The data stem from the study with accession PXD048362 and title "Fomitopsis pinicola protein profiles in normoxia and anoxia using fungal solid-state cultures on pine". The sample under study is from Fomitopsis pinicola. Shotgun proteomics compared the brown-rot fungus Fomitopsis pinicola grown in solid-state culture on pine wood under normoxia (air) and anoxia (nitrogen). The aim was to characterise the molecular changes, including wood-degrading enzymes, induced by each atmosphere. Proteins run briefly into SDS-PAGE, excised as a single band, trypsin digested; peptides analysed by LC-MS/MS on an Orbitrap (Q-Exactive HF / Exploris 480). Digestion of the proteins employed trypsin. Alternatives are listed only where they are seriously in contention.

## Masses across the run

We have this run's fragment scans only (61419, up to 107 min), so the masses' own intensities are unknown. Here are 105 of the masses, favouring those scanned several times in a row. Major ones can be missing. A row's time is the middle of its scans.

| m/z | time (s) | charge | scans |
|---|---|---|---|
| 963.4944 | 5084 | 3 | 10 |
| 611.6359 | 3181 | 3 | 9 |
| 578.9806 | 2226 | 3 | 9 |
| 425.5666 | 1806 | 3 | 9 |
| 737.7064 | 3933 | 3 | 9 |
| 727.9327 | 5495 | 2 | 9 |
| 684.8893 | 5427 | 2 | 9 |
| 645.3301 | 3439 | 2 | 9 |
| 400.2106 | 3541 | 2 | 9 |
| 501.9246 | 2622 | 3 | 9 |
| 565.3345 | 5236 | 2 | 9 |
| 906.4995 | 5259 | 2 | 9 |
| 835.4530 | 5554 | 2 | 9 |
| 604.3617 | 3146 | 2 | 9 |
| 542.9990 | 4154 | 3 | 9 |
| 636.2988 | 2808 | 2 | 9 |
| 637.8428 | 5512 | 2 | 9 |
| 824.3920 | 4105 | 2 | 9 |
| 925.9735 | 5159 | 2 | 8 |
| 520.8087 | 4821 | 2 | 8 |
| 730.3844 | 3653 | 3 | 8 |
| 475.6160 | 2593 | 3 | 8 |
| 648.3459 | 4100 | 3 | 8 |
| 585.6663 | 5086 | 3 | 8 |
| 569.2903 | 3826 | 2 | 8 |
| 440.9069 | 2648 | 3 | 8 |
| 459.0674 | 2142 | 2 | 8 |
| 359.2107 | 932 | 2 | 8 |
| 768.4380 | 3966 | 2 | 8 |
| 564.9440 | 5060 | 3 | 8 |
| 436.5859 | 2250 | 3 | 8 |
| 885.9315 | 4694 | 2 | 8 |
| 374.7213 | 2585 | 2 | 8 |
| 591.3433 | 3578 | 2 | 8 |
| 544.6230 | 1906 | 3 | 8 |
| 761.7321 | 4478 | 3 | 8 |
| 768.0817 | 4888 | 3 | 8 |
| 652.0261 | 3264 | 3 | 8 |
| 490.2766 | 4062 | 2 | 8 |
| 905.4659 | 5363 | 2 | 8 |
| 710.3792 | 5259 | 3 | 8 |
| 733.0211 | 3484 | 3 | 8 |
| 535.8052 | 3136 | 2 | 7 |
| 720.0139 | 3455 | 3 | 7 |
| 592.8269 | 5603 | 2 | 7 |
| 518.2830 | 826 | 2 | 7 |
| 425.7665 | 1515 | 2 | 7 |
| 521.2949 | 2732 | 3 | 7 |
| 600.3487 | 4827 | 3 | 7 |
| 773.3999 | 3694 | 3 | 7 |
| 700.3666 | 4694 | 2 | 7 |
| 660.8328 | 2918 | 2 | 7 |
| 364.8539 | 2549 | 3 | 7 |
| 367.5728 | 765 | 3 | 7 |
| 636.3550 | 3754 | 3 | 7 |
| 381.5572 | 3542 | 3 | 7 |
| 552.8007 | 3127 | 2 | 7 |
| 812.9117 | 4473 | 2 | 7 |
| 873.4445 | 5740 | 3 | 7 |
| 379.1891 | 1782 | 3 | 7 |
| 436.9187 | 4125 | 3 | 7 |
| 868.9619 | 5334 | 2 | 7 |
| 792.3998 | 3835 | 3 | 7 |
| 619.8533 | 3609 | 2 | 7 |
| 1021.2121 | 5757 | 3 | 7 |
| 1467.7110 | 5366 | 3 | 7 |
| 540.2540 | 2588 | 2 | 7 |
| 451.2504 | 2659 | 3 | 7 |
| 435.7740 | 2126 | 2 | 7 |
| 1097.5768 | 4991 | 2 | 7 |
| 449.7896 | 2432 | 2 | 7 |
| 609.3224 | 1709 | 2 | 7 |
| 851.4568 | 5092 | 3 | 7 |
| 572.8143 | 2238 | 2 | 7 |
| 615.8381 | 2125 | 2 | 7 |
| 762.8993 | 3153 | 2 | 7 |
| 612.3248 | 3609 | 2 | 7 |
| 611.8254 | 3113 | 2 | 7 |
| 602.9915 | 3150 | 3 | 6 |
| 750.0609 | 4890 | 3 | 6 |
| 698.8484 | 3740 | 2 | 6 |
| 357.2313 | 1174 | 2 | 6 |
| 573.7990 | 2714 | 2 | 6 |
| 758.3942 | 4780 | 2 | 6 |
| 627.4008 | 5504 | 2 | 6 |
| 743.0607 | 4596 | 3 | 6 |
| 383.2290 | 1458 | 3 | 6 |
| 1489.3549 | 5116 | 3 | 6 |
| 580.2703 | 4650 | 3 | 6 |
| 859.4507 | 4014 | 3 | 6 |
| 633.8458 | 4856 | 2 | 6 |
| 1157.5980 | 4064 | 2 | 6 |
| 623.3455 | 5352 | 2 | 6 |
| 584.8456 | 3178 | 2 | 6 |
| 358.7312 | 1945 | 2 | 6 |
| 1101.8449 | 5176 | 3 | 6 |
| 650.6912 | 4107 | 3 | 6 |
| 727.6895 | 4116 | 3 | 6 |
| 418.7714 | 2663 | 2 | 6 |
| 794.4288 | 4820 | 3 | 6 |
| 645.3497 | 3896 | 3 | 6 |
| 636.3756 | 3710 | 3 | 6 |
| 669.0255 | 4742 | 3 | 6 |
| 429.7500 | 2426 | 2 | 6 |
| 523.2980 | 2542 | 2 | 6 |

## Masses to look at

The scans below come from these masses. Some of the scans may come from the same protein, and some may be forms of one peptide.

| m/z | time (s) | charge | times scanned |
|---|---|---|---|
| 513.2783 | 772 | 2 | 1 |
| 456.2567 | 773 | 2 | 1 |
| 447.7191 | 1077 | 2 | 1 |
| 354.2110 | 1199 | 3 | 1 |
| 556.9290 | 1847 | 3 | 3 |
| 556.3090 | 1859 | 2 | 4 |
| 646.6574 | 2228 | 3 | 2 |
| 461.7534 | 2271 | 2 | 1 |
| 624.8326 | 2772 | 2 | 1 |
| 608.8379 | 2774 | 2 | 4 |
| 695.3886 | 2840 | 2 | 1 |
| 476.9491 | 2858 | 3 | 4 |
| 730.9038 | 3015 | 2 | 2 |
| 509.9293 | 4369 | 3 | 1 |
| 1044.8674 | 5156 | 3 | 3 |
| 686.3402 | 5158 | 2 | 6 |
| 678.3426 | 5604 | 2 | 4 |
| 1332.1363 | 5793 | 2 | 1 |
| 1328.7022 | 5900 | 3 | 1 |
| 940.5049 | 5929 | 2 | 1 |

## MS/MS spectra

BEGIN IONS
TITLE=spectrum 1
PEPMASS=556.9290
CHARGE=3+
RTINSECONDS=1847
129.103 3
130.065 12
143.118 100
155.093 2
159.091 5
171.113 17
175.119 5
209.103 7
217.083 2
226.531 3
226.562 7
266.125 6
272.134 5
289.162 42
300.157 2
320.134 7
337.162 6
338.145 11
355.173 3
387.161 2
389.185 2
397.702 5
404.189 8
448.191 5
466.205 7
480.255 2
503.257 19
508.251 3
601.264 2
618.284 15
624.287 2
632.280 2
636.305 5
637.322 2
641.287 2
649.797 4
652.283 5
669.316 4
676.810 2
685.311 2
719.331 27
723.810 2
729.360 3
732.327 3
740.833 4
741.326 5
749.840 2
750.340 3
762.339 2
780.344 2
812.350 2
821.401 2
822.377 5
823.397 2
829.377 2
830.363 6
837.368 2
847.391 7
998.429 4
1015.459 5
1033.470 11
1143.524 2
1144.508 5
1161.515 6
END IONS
Fragment ions: 175.12 y1 +R, 289.16 y2 +N, 404.19 y3 +D, 503.26 y4 +V, 618.28 y5 +D, 719.33 y6 +T, 847.39 y7 +Q, 1033.47 y8 +W, 649.80 y10^2 +HQ, 685.31 y11^2 +A, 749.84 y12^2 +E, 171.11 b2 +GI, 300.16 b3 +E, 508.25 b5 +AH, 636.31 b6 +Q, 272.13 y2-NH3, 387.16 y3-NH3, 829.38 y7-H2O, 830.36 y7-NH3, 1015.46 y8-H2O, 1143.52 y9-H2O, 1144.51 y9-NH3, 641.29 y10-NH3^2, 740.83 y12-H2O^2, 741.33 y12-NH3^2, 624.29 b11-H2O^2, 143.12 a2, 480.26 a5, 209.10 int. AH, 217.08 int. TD, 266.13 int. HQ, 320.13 int. EAH-H2O, 337.16 int. AHQ, 338.15 int. EAH, 466.21 int. EAHQ, 159.09 immonium W, 750.34 y12^2 M+1
Peptide: GIEAHQWQTDVDNR
Match confidence: confident, 99%

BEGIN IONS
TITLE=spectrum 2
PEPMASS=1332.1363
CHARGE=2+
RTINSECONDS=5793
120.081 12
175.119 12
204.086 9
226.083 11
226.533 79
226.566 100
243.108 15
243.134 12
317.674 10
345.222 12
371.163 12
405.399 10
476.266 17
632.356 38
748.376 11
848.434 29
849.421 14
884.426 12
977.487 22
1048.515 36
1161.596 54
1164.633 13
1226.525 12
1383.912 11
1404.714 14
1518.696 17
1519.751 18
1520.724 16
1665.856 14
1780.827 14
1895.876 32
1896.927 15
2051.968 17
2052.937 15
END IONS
Fragment ions: 175.12 y1 +R, 345.22 y3 +VA, 476.27 y4 +M, 632.36 y6 +GV, 848.43 y8 +TD, 1048.52 y10 +AE, 1161.60 y11 +L, 243.13 b2 +IE, 120.08 immonium F
Peptide: IENQQGVDNFDEILAETDGVMVAR
Match confidence: probable, 90%

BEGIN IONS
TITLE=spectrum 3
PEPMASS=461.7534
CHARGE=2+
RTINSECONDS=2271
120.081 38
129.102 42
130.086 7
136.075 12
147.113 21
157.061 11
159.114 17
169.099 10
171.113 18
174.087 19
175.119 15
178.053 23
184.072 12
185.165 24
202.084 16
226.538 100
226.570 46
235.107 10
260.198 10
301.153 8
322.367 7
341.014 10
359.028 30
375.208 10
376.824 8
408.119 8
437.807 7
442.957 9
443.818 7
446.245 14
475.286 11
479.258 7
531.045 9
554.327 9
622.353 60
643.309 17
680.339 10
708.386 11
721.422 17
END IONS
Fragment ions: 147.11 y1 +K, 260.20 y2 +L, 475.29 y4 +SQ, 622.35 y5 +F, 721.42 y6 +V, 202.08 b2 +NS, 301.15 b3 +V, 129.10 y1-H2O, 130.09 y1-NH3, 184.07 b2-H2O, 174.09 a2, 120.08 immonium F
Peptide: NSVFSQLK
Match confidence: confident, 99%

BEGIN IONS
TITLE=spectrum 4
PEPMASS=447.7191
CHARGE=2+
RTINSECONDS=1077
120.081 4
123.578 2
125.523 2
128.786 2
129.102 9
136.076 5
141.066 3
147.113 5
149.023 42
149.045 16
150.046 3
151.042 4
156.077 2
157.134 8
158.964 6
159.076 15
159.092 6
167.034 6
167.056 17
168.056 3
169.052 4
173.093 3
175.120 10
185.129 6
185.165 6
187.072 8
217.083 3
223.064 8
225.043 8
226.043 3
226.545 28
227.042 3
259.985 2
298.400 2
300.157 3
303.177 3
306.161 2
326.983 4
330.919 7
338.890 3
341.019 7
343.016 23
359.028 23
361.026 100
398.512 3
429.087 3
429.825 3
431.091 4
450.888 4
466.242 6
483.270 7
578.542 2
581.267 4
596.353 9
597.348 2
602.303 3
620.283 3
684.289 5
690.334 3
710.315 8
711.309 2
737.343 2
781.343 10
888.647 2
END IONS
Fragment ions: 175.12 y1 +R, 303.18 y3 +GA, 466.24 y4 +Y, 581.27 y5 +D, 710.32 y6 +E, 781.34 y7 +A, 185.13 b2 +LA, 157.13 a2, 136.08 immonium Y
Peptide: LAEDYGAR
Match confidence: probable, 90%

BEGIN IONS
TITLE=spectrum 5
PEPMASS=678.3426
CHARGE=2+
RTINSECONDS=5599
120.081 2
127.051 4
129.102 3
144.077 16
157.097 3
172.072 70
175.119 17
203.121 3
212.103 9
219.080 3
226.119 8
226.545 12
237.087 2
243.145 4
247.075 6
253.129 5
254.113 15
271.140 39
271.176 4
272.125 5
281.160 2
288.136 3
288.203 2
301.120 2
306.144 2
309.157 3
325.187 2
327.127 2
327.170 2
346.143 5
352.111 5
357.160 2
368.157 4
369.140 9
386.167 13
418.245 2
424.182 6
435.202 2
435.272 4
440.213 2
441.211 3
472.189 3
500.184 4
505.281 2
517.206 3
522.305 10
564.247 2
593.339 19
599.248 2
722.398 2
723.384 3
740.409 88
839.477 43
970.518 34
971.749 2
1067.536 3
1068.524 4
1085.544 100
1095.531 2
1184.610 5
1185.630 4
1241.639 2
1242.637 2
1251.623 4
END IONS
Fragment ions: 175.12 y1 +R, 288.20 y2 +I, 435.27 y3 +F, 522.31 y4 +S, 593.34 y5 +A, 740.41 y6 +F, 839.48 y7 +V, 970.52 y8 +M, 1085.54 y9 +D, 1184.61 y10 +V, 1241.64 y11 +G, 172.07 b2 +NG, 271.14 b3 +V, 386.17 b4 +D, 517.21 b5 +M, 271.18 y2-NH3, 418.25 y3-NH3, 505.28 y4-NH3, 722.40 y6-H2O, 723.38 y6-NH3, 1067.54 y9-H2O, 1068.52 y9-NH3, 253.13 b3-H2O, 254.11 b3-NH3, 368.16 b4-H2O, 369.14 b4-NH3, 500.18 b5-NH3, 599.25 b6-NH3, 144.08 a2, 243.15 a3, 129.10 int. GV-CO, 157.10 int. GV, 219.08 int. DM-CO, 247.08 int. DM, 272.13 int. GVD, 288.14 int. FAS-H2O, 306.14 int. FAS, 346.14 int. VDM, 120.08 immonium F, 1242.64 y11 M+1
Peptide: NGVDMVFASFIR
Match confidence: confident, 99%

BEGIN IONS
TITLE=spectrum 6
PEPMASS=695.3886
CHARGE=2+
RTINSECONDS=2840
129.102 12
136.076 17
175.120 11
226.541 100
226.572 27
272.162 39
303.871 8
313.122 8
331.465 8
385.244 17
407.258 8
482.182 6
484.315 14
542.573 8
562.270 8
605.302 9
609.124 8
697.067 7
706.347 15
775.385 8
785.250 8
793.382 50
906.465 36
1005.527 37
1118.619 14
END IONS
Fragment ions: 175.12 y1 +R, 605.30 y6, 706.35 y7 +T, 793.38 y8 +S, 906.47 y9 +L, 1005.53 y10 +V, 1118.62 y11 +I, 272.16 b3 +SAI, 385.24 b4 +I, 484.32 b5 +V
Peptide: SAIIVLSTSGNTAR
Match confidence: confident, 99%

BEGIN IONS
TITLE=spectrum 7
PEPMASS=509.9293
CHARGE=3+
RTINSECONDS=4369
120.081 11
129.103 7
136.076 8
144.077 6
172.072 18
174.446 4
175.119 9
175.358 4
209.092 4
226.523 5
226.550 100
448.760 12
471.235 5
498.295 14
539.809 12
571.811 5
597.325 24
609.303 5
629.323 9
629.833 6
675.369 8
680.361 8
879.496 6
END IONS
Fragment ions: 175.12 y1 +R, 448.76 y7^2, 498.30 y8^2 +V, 571.81 y9^2 +M(+15.99), 629.32 y10^2 +D, 172.07 b2 +NG, 879.50 y7-NH3, 539.81 y9-CH4SO^2, 597.33 y10-CH4SO^2, 144.08 a2, 120.08 immonium F
Peptide: NGVDM(+15.99)VFASFIRR
Match confidence: confident, 99%

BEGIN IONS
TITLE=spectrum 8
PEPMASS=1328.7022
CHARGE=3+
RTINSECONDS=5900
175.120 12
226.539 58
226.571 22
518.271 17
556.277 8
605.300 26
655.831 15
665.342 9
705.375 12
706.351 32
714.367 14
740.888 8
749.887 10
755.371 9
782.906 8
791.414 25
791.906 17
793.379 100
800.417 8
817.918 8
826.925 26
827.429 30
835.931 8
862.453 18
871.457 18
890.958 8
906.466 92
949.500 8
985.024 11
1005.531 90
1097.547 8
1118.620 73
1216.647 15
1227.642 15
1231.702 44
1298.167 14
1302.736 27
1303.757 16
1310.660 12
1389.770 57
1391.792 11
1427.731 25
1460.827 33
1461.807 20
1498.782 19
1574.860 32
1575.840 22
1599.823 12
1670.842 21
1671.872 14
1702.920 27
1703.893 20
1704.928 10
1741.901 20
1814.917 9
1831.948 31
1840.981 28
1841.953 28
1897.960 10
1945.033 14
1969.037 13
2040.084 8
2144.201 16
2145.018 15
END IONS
Relative to scan 6, this peptide measures about 2594.32 Da heavier. Shared peaks include scan 6's y1, y6, y7, y8, y9, y10 and y11.
Fragment ions: 175.12 y1 +R, 518.27 y5, 605.30 y6 +S, 706.35 y7 +T, 793.38 y8 +S, 906.47 y9 +L, 1005.53 y10 +V, 1118.62 y11 +I, 1231.70 y12 +I, 1302.74 y13 +A, 1389.77 y14 +S, 1460.83 y15 +A, 1574.86 y16 +N, 1702.92 y17 +Q, 1831.95 y18 +E, 1945.03 y19 +L, 1227.64 b11, 1427.73 b13 +TV, 714.37 b13^2, 1498.78 b14 +A, 749.89 b14^2, 1599.82 b15 +T, 800.42 b15^2, 1670.84 b16 +A, 835.93 b16^2, 1741.90 b17 +A, 871.46 b17^2, 1840.98 b18 +V, 1897.96 b19 +G, 949.50 b19^2, 1969.04 b20 +A, 985.02 b20^2, 2040.08 b21 +A, 1298.17 b26^2, 1814.92 y18-NH3, 1310.66 b12-H2O, 655.83 b12-H2O^2, 705.38 b13-H2O^2, 740.89 b14-H2O^2, 791.41 b15-H2O^2, 791.91 b15-NH3^2, 826.93 b16-H2O^2, 827.43 b16-NH3^2, 862.45 b17-H2O^2
Peptide: LTTPRPTETTETVATAAVGAALEQNASAIIVLSTSGNTAR
Match confidence: confident, 99%

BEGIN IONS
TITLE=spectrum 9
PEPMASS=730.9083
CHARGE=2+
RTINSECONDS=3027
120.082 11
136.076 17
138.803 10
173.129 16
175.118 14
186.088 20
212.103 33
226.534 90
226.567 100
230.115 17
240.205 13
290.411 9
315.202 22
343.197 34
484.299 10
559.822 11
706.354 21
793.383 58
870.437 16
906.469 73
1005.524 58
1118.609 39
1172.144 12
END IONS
Against scan 6, this peptide measures about 71.04 Da heavier. The peaks in common include scan 6's y1, y7, y8, y9, y10 and y11. Shifted by that mass: scan 6's b3 to 343.20 (b4 here).
Fragment ions: 175.12 y1 +R, 706.35 y7, 793.38 y8 +S, 906.47 y9 +L, 1005.52 y10 +V, 1118.61 y11 +I, 559.82 y11^2, 230.12 b3 +ASA, 343.20 b4 +I, 212.10 b3-H2O, 315.20 a4
Peptide: ASAIIVLSTSGNTAR
Match confidence: confident, 99%

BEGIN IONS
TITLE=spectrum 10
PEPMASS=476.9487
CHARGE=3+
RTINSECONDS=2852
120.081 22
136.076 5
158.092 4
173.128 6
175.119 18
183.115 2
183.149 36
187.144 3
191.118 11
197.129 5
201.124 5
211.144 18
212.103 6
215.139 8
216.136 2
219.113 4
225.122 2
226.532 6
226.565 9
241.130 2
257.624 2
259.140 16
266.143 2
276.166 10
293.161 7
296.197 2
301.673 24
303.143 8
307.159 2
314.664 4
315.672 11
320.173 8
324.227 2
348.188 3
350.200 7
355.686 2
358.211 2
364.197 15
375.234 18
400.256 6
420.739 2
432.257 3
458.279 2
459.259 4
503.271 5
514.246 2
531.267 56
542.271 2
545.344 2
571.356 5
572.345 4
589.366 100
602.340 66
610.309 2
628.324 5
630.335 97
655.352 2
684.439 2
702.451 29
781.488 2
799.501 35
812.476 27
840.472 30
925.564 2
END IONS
Fragment ions: 175.12 y1 +R, 276.17 y2 +T, 375.23 y3 +V, 589.37 y5 +IT, 702.45 y6 +I, 799.50 y7 +P, 400.26 y7^2, 320.17 b2 +YR, 531.27 b4 +PN, 630.34 b5 +V, 315.67 b5^2, 364.20 b6^2 +P, 840.47 b7 +I, 420.74 b7^2, 158.09 y1-NH3, 259.14 y2-NH3, 358.21 y3-NH3, 459.26 y4-NH3, 571.36 y5-H2O, 572.35 y5-NH3, 684.44 y6-H2O, 781.49 y7-H2O, 303.14 b2-NH3, 257.62 b4-NH3^2, 307.16 b5-NH3^2, 355.69 b6-NH3^2, 503.27 a4, 602.34 a5, 812.48 a7, 173.13 int. TV-CO, 183.12 int. TV-H2O, 183.15 int. PI-CO, 187.14 int. IT-CO, 197.13 int. VP, 201.12 int. TV, 211.14 int. PI, 212.10 int. PN, 215.14 int. IT, 324.23 int. PII, 136.08 immonium Y
Peptide: YRPNVPIITVTR
Match confidence: confident, 99%

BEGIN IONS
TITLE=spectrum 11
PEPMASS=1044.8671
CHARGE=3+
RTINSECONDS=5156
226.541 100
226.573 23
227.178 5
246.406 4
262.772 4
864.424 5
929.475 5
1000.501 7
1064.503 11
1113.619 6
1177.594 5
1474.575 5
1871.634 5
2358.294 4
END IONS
Fragment ions: 864.42 y8, 1064.50 y10 +AE, 1177.59 y11 +L, 227.18 b2 +II, 1000.50 y10-CH4SO
Peptide: IIVKIENQQGVDNFDEILAETDGVM(+15.99)VAR
Match confidence: possible, 60%
Alternatives: something else - possible, 40%

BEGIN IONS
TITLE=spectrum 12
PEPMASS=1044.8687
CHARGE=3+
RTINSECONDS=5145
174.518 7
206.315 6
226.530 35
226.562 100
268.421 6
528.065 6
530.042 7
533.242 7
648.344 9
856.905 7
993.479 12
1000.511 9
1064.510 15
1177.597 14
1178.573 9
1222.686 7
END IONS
Fragment ions: 648.34 y6, 993.48 y9 +ETD, 1064.51 y10 +A, 1177.60 y11 +L, 1000.51 y10-CH4SO
Peptide: IIVKIENQQGVDNFDEILAETDGVM(+15.99)VAR
Match confidence: possible, 60%
Alternatives: something else - possible, 40%

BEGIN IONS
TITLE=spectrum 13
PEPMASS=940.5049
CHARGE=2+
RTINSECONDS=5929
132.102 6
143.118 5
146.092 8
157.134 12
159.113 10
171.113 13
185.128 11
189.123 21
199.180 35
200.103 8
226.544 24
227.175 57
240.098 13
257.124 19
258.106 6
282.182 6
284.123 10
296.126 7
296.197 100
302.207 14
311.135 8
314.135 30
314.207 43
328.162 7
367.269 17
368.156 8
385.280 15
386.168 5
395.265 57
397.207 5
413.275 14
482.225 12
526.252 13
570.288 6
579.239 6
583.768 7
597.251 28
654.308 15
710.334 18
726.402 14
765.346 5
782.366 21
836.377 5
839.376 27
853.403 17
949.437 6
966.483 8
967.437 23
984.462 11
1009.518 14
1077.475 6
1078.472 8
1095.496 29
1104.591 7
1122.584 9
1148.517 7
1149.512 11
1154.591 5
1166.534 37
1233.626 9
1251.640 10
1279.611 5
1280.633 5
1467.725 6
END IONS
Fragment ions: 132.10 y1 +L, 189.12 y2 +G, 302.21 y3 +L, 1467.73 y14, 227.18 b2 +IL, 314.21 b3 +S, 413.28 b4 +V, 726.40 b7 +PTD, 1009.52 b10 +PAD, 1251.64 b12 +LE, 171.11 y2-H2O, 296.20 b3-H2O, 395.27 b4-H2O, 1104.59 b11-H2O, 1233.63 b12-H2O, 199.18 a2, 385.28 a4, 157.13 int. AL-CO, 185.13 int. AL, 200.10 int. QA, 240.10 int. EQ-H2O, 257.12 int. QQ, 258.11 int. EQ, 284.12 int. DPA, 296.13 int. PTD-H2O, 314.14 int. PTD, 328.16 int. QQA, 368.16 int. EQQ-H2O, 386.17 int. EQQ, 397.21 int. PADL, 482.23 int. PTDPA, 526.25 int. PADLE, 597.25 int. PTDPAD, 654.31 int. PADLEQ
Peptide: ILSVPTDPADLEQQALGL
Match confidence: confident, 99%

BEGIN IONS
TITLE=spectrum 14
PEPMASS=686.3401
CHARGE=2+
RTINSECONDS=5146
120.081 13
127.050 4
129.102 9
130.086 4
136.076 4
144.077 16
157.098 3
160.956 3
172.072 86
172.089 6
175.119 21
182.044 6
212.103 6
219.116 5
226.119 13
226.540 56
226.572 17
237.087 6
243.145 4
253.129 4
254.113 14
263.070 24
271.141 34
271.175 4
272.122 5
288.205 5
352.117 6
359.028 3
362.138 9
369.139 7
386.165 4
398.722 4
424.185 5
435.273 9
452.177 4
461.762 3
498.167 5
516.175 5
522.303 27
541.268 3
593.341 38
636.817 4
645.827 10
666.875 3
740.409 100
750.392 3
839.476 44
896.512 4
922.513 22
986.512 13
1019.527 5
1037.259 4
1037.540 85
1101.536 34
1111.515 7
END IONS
Compared with scan 5, the neutral mass is about 16.00 Da heavier. Shared peaks include that scan's b4, y1, y2, y3, y4, y5, y6 and y7. Shifted by that mass: that scan's y8 to 986.51, y9 to 1101.54.
Fragment ions: 175.12 y1 +R, 288.21 y2 +I, 435.27 y3 +F, 522.30 y4 +S, 593.34 y5 +A, 740.41 y6 +F, 839.48 y7 +V, 986.51 y8 +M(+15.99), 1101.54 y9 +D, 172.07 b2 +NG, 271.14 b3 +V, 386.17 b4 +D, 271.18 y2-NH3, 922.51 y8-CH4SO, 1037.54 y9-CH4SO, 253.13 b3-H2O, 254.11 b3-NH3, 369.14 b4-NH3, 516.18 b5-NH3, 144.08 a2, 243.15 a3, 129.10 int. GV-CO, 157.10 int. GV, 263.07 int. DM(+15.99), 272.12 int. GVD, 362.14 int. VDM(+15.99), 120.08 immonium F
Peptide: NGVDM(+15.99)VFASFIR
Match confidence: confident, 99%

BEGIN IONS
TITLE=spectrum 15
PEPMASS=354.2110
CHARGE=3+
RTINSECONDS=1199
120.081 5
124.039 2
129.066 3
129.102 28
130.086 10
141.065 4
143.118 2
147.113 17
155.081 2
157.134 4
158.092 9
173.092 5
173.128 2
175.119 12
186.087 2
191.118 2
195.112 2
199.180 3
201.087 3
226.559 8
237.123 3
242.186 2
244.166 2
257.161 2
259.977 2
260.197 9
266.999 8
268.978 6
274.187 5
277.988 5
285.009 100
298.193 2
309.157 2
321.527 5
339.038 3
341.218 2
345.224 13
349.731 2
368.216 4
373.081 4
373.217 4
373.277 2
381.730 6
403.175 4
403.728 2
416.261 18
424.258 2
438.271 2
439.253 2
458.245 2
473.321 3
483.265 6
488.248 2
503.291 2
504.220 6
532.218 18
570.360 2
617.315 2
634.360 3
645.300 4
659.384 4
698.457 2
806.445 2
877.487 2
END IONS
Fragment ions: 147.11 y1 +K, 260.20 y2 +I, 373.28 y3 +L, 244.17 y4^2 +N, 634.36 y5 +M(+15.99), 381.73 y6^2 +K, 438.27 y7^2 +L, 186.09 b2 +NA, 129.10 y1-H2O, 130.09 y1-NH3, 242.19 y2-H2O, 570.36 y5-CH4SO, 698.46 y6-CH4SO, 349.73 y6-CH4SO^2, 373.22 y6-NH3^2, 158.09 a2
Peptide: NALKM(+15.99)NLIK
Match confidence: confident, 99%
Looks chimeric with: MRDEIAAVR [z=3] - 175.12 y1, 274.19 y2, 345.22 y3, 403.18 b3, 416.26 y4, 532.22 b4, 645.30 b5

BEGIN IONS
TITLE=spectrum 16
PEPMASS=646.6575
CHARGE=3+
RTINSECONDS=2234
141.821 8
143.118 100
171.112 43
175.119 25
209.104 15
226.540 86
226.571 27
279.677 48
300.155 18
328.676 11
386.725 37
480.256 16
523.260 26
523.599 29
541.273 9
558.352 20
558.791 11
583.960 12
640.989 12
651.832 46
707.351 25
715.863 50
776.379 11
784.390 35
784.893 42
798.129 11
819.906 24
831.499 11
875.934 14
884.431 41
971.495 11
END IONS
Against scan 1, this peptide measures about 269.19 Da heavier. The peaks in common include that scan's b2, b3 and y1. Shifted by that mass, divided by the ion's charge: that scan's y2 to 558.35 (y4 here), y10^2 to 784.39 (y12^2 here), y11^2 to 819.91 (y13^2 here), y12^2 to 884.43 (y14^2 here).
Fragment ions: 175.12 y1 +R, 558.35 y4 +NRI, 279.68 y4^2, 386.73 y6^2 +VD, 558.79 y9^2 +QTD, 651.83 y10^2 +W, 715.86 y11^2 +Q, 784.39 y12^2 +H, 819.91 y13^2 +A, 884.43 y14^2 +E, 171.11 b2 +GI, 300.16 b3 +E, 328.68 y5-NH3^2, 971.50 y8-NH3, 707.35 y11-NH3^2, 143.12 a2, 640.99 parent-NH3^3, 209.10 int. AH, 784.89 y12^2 M+1
Peptide: GIEAHQWQTDVDNRIR
Match confidence: confident, 99%

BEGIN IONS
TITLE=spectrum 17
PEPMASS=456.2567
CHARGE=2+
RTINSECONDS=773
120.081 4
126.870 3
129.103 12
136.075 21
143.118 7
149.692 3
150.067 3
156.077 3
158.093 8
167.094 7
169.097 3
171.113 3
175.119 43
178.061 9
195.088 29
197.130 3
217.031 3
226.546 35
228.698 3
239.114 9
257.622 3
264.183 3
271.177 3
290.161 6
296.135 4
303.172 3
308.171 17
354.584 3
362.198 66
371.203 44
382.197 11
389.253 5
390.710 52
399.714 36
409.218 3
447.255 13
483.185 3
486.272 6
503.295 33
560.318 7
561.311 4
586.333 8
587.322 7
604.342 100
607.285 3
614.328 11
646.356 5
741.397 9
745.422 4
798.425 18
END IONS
Fragment ions: 175.12 y1 +R, 389.25 y3 +TL, 503.30 y4 +N, 604.34 y5 +T, 741.40 y6 +H, 371.20 y6^2, 798.43 y7 +G, 399.71 y7^2, 171.11 b2 +LG, 308.17 b3 +H, 409.22 b4 +T, 158.09 y1-NH3, 271.18 y2-NH3, 486.27 y4-NH3, 586.33 y5-H2O, 587.32 y5-NH3, 362.20 y6-H2O^2, 390.71 y7-H2O^2, 290.16 b3-H2O, 607.29 b6-NH3, 143.12 a2, 447.26 parent-H2O^2, 167.09 int. GH-CO, 195.09 int. GH, 239.11 int. HT, 296.14 int. GHT
Peptide: LGHTNTLR
Match confidence: confident, 99%

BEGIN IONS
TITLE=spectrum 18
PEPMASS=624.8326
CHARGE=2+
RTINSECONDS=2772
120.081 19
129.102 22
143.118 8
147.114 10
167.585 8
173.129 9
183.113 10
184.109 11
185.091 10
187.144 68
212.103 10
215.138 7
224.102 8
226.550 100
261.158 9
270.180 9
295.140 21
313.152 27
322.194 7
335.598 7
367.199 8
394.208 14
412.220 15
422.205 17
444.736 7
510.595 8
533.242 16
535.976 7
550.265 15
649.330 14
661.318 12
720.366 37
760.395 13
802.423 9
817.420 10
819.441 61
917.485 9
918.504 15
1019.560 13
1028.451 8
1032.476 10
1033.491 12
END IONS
Fragment ions: 147.11 y1 +K, 422.21 y3 +GW(+31.99), 550.27 y4 +Q, 649.33 y5 +V, 720.37 y6 +A, 819.44 y7 +V, 918.50 y8 +V, 1019.56 y9 +T, 129.10 y1-H2O, 533.24 y4-NH3, 802.42 y7-NH3, 212.10 b3-H2O, 313.15 b4-H2O, 412.22 b5-H2O, 270.18 int. VVA
Peptide: AGTTVVAVQGW(+31.99)K
Match confidence: probable, 90%

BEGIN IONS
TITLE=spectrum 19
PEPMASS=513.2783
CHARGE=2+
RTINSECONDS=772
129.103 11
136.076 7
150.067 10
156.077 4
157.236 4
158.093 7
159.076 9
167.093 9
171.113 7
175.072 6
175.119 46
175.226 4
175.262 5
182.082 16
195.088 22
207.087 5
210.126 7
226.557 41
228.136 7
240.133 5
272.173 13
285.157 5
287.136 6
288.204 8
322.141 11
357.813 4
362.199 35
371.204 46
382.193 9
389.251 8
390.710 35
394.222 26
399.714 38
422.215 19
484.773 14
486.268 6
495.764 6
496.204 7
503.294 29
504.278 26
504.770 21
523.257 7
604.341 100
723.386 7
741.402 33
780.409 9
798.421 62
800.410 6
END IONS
Compared with scan 17, the neutral mass is about 114.04 Da heavier. Recurring here: that scan's y1, y3, y4, y5, y6, y6^2, y7 and y7^2. Moved by the same mass: that scan's b2 to 285.16 (b4 here), b3 to 422.22 (b5 here), b4 to 523.26 (b6 here).
Fragment ions: 175.12 y1 +R, 288.20 y2 +L, 389.25 y3 +T, 503.29 y4 +N, 604.34 y5 +T, 741.40 y6 +H, 371.20 y6^2, 798.42 y7 +G, 399.71 y7^2, 484.77 y9^2 +GL, 228.14 b3 +GGL, 285.16 b4 +G, 422.22 b5 +H, 523.26 b6 +T, 158.09 y1-NH3, 486.27 y4-NH3, 723.39 y6-H2O, 362.20 y6-H2O^2, 780.41 y7-H2O, 390.71 y7-H2O^2, 210.13 b3-H2O, 394.22 a5, 504.28 parent-H2O^2, 504.77 parent-NH3^2, 167.09 int. GH-CO, 171.11 int. GL, 195.09 int. GH
Peptide: GGLGHTNTLR
Match confidence: confident, 99%

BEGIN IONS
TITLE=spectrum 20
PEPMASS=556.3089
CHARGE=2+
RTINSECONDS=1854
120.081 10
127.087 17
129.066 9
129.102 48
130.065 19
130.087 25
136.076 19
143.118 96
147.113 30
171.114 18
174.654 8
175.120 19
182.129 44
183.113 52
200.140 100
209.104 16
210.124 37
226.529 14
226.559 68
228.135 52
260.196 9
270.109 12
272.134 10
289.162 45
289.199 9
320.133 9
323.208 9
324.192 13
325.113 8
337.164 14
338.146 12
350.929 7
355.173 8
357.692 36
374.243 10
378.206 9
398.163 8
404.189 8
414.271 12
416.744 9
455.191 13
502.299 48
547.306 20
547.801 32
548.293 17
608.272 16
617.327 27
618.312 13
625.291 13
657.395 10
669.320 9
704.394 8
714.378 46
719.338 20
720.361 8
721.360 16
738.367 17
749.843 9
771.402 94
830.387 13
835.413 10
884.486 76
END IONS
Fragment ions: 147.11 y1 +K, 260.20 y2 +I, 374.24 y3 +N, 502.30 y5 +GA, 617.33 y6 +D, 714.38 y7 +P, 357.69 y7^2, 771.40 y8 +G, 884.49 y9 +L, 228.14 b2 +QV, 129.10 y1-H2O, 130.09 y1-NH3, 210.12 b2-H2O, 323.21 b3-H2O, 324.19 b3-NH3, 720.36 b8-H2O, 721.36 b8-NH3, 200.14 a2, 547.31 parent-H2O^2, 547.80 parent-NH3^2, 129.07 int. GA, 143.12 int. LG-CO, 171.11 int. LG, 270.11 int. GPD, 455.19 int. PDGAN
Peptide: QVLGPDGANIK
Match confidence: confident, 99%

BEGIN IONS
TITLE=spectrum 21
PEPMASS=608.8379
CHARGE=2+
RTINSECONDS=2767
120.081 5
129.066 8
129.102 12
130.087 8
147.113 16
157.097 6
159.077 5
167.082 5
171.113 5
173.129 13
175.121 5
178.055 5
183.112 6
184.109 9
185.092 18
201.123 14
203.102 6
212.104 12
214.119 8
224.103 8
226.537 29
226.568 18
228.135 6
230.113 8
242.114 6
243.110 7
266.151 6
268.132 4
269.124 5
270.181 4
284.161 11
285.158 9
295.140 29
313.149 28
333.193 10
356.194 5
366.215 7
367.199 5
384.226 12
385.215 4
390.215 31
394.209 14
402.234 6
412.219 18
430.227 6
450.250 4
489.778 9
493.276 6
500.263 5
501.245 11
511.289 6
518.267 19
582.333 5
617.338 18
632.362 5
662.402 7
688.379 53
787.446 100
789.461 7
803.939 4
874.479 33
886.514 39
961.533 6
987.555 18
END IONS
Against scan 18, the neutral mass is about 31.99 Da lighter. Recurring here: scan 18's y1. Moved by the same mass: scan 18's y3 to 390.22, y4 to 518.27, y5 to 617.34, y6 to 688.38, y7 to 787.45.
Fragment ions: 147.11 y1 +K, 333.19 y2 +W, 390.22 y3 +G, 518.27 y4 +Q, 617.34 y5 +V, 688.38 y6 +A, 787.45 y7 +V, 886.51 y8 +V, 987.56 y9 +T, 129.07 b2 +AG, 230.11 b3 +T, 430.23 b5 +TV, 129.10 y1-H2O, 130.09 y1-NH3, 500.26 y4-H2O, 501.25 y4-NH3, 212.10 b3-H2O, 313.15 b4-H2O, 412.22 b5-H2O, 511.29 b6-H2O, 582.33 b7-H2O, 402.23 a5, 159.08 int. GT, 171.11 int. VA, 173.13 int. TV-CO, 183.11 int. TV-H2O, 185.09 int. TT-H2O, 201.12 int. TV, 203.10 int. TT, 228.14 int. VQ, 270.18 int. VVA, 285.16 int. VQG, 356.19 int. AVQG
Peptide: AGTTVVAVQGWK
Match confidence: confident, 99%

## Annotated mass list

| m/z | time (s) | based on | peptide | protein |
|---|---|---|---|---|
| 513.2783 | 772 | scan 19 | GGLGHTNTLR | Pyruvate kinase (S8EID1) |
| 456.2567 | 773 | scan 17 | LGHTNTLR | Pyruvate kinase (S8EID1) |
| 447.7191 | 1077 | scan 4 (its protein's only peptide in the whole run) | LAEDYGAR | Integral membrane protein (S8FTM1) (rests on one peptide) |
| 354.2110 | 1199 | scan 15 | NALKM(+15.99)NLIK | Pyruvate kinase (S8EID1) |
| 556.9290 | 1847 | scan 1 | GIEAHQWQTDVDNR | Pyruvate kinase (S8EID1) |
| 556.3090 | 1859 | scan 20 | QVLGPDGANIK | Pyruvate kinase (S8EID1) |
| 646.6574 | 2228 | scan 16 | GIEAHQWQTDVDNRIR | Pyruvate kinase (S8EID1) |
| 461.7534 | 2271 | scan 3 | NSVFSQLK | Uncharacterized protein (A0A165MIY9) |
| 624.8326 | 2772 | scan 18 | AGTTVVAVQGW(+31.99)K | Pyruvate kinase (S8EID1) |
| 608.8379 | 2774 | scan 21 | AGTTVVAVQGWK | Pyruvate kinase (S8EID1) |
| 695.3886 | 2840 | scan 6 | SAIIVLSTSGNTAR | Pyruvate kinase (S8EID1) |
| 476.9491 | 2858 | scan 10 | YRPNVPIITVTR | Pyruvate kinase (S8EID1) |
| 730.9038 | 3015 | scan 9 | ASAIIVLSTSGNTAR | Pyruvate kinase (S8EID1) |
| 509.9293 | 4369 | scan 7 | NGVDM(+15.99)VFASFIRR | Pyruvate kinase (S8EID1) |
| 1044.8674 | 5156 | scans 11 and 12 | IIVKIENQQGVDNFDEILAETDGVM(+15.99)VAR (uncertain) | Pyruvate kinase (S8EID1), if the peptide is right |
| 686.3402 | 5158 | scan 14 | NGVDM(+15.99)VFASFIR | Pyruvate kinase (S8EID1) |
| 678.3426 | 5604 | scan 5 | NGVDMVFASFIR | Pyruvate kinase (S8EID1) |
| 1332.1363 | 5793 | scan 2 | IENQQGVDNFDEILAETDGVMVAR | Pyruvate kinase (S8EID1) |
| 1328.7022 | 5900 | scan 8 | LTTPRPTETTETVATAAVGAALEQNASAIIVLSTSGNTAR | Pyruvate kinase (S8EID1) |
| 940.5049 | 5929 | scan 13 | ILSVPTDPADLEQQALGL | Pyruvate kinase (S8EID1) |

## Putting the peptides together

- Scans 1, 2, 5, 6, 7, 8, 9, 10, 13, 14, 15, 16, 17, 18, 19, 20 and 21: 15 peptides of Pyruvate kinase (FOMPIDRAFT_87594, S8EID1, Fomitopsis schrenkii). These scans cover residues 229-241, 250-260, 265-288, 394-433, 438-449, 473-488 and 493-541 of its 541 residues. Scans 11 and 12 may belong here too.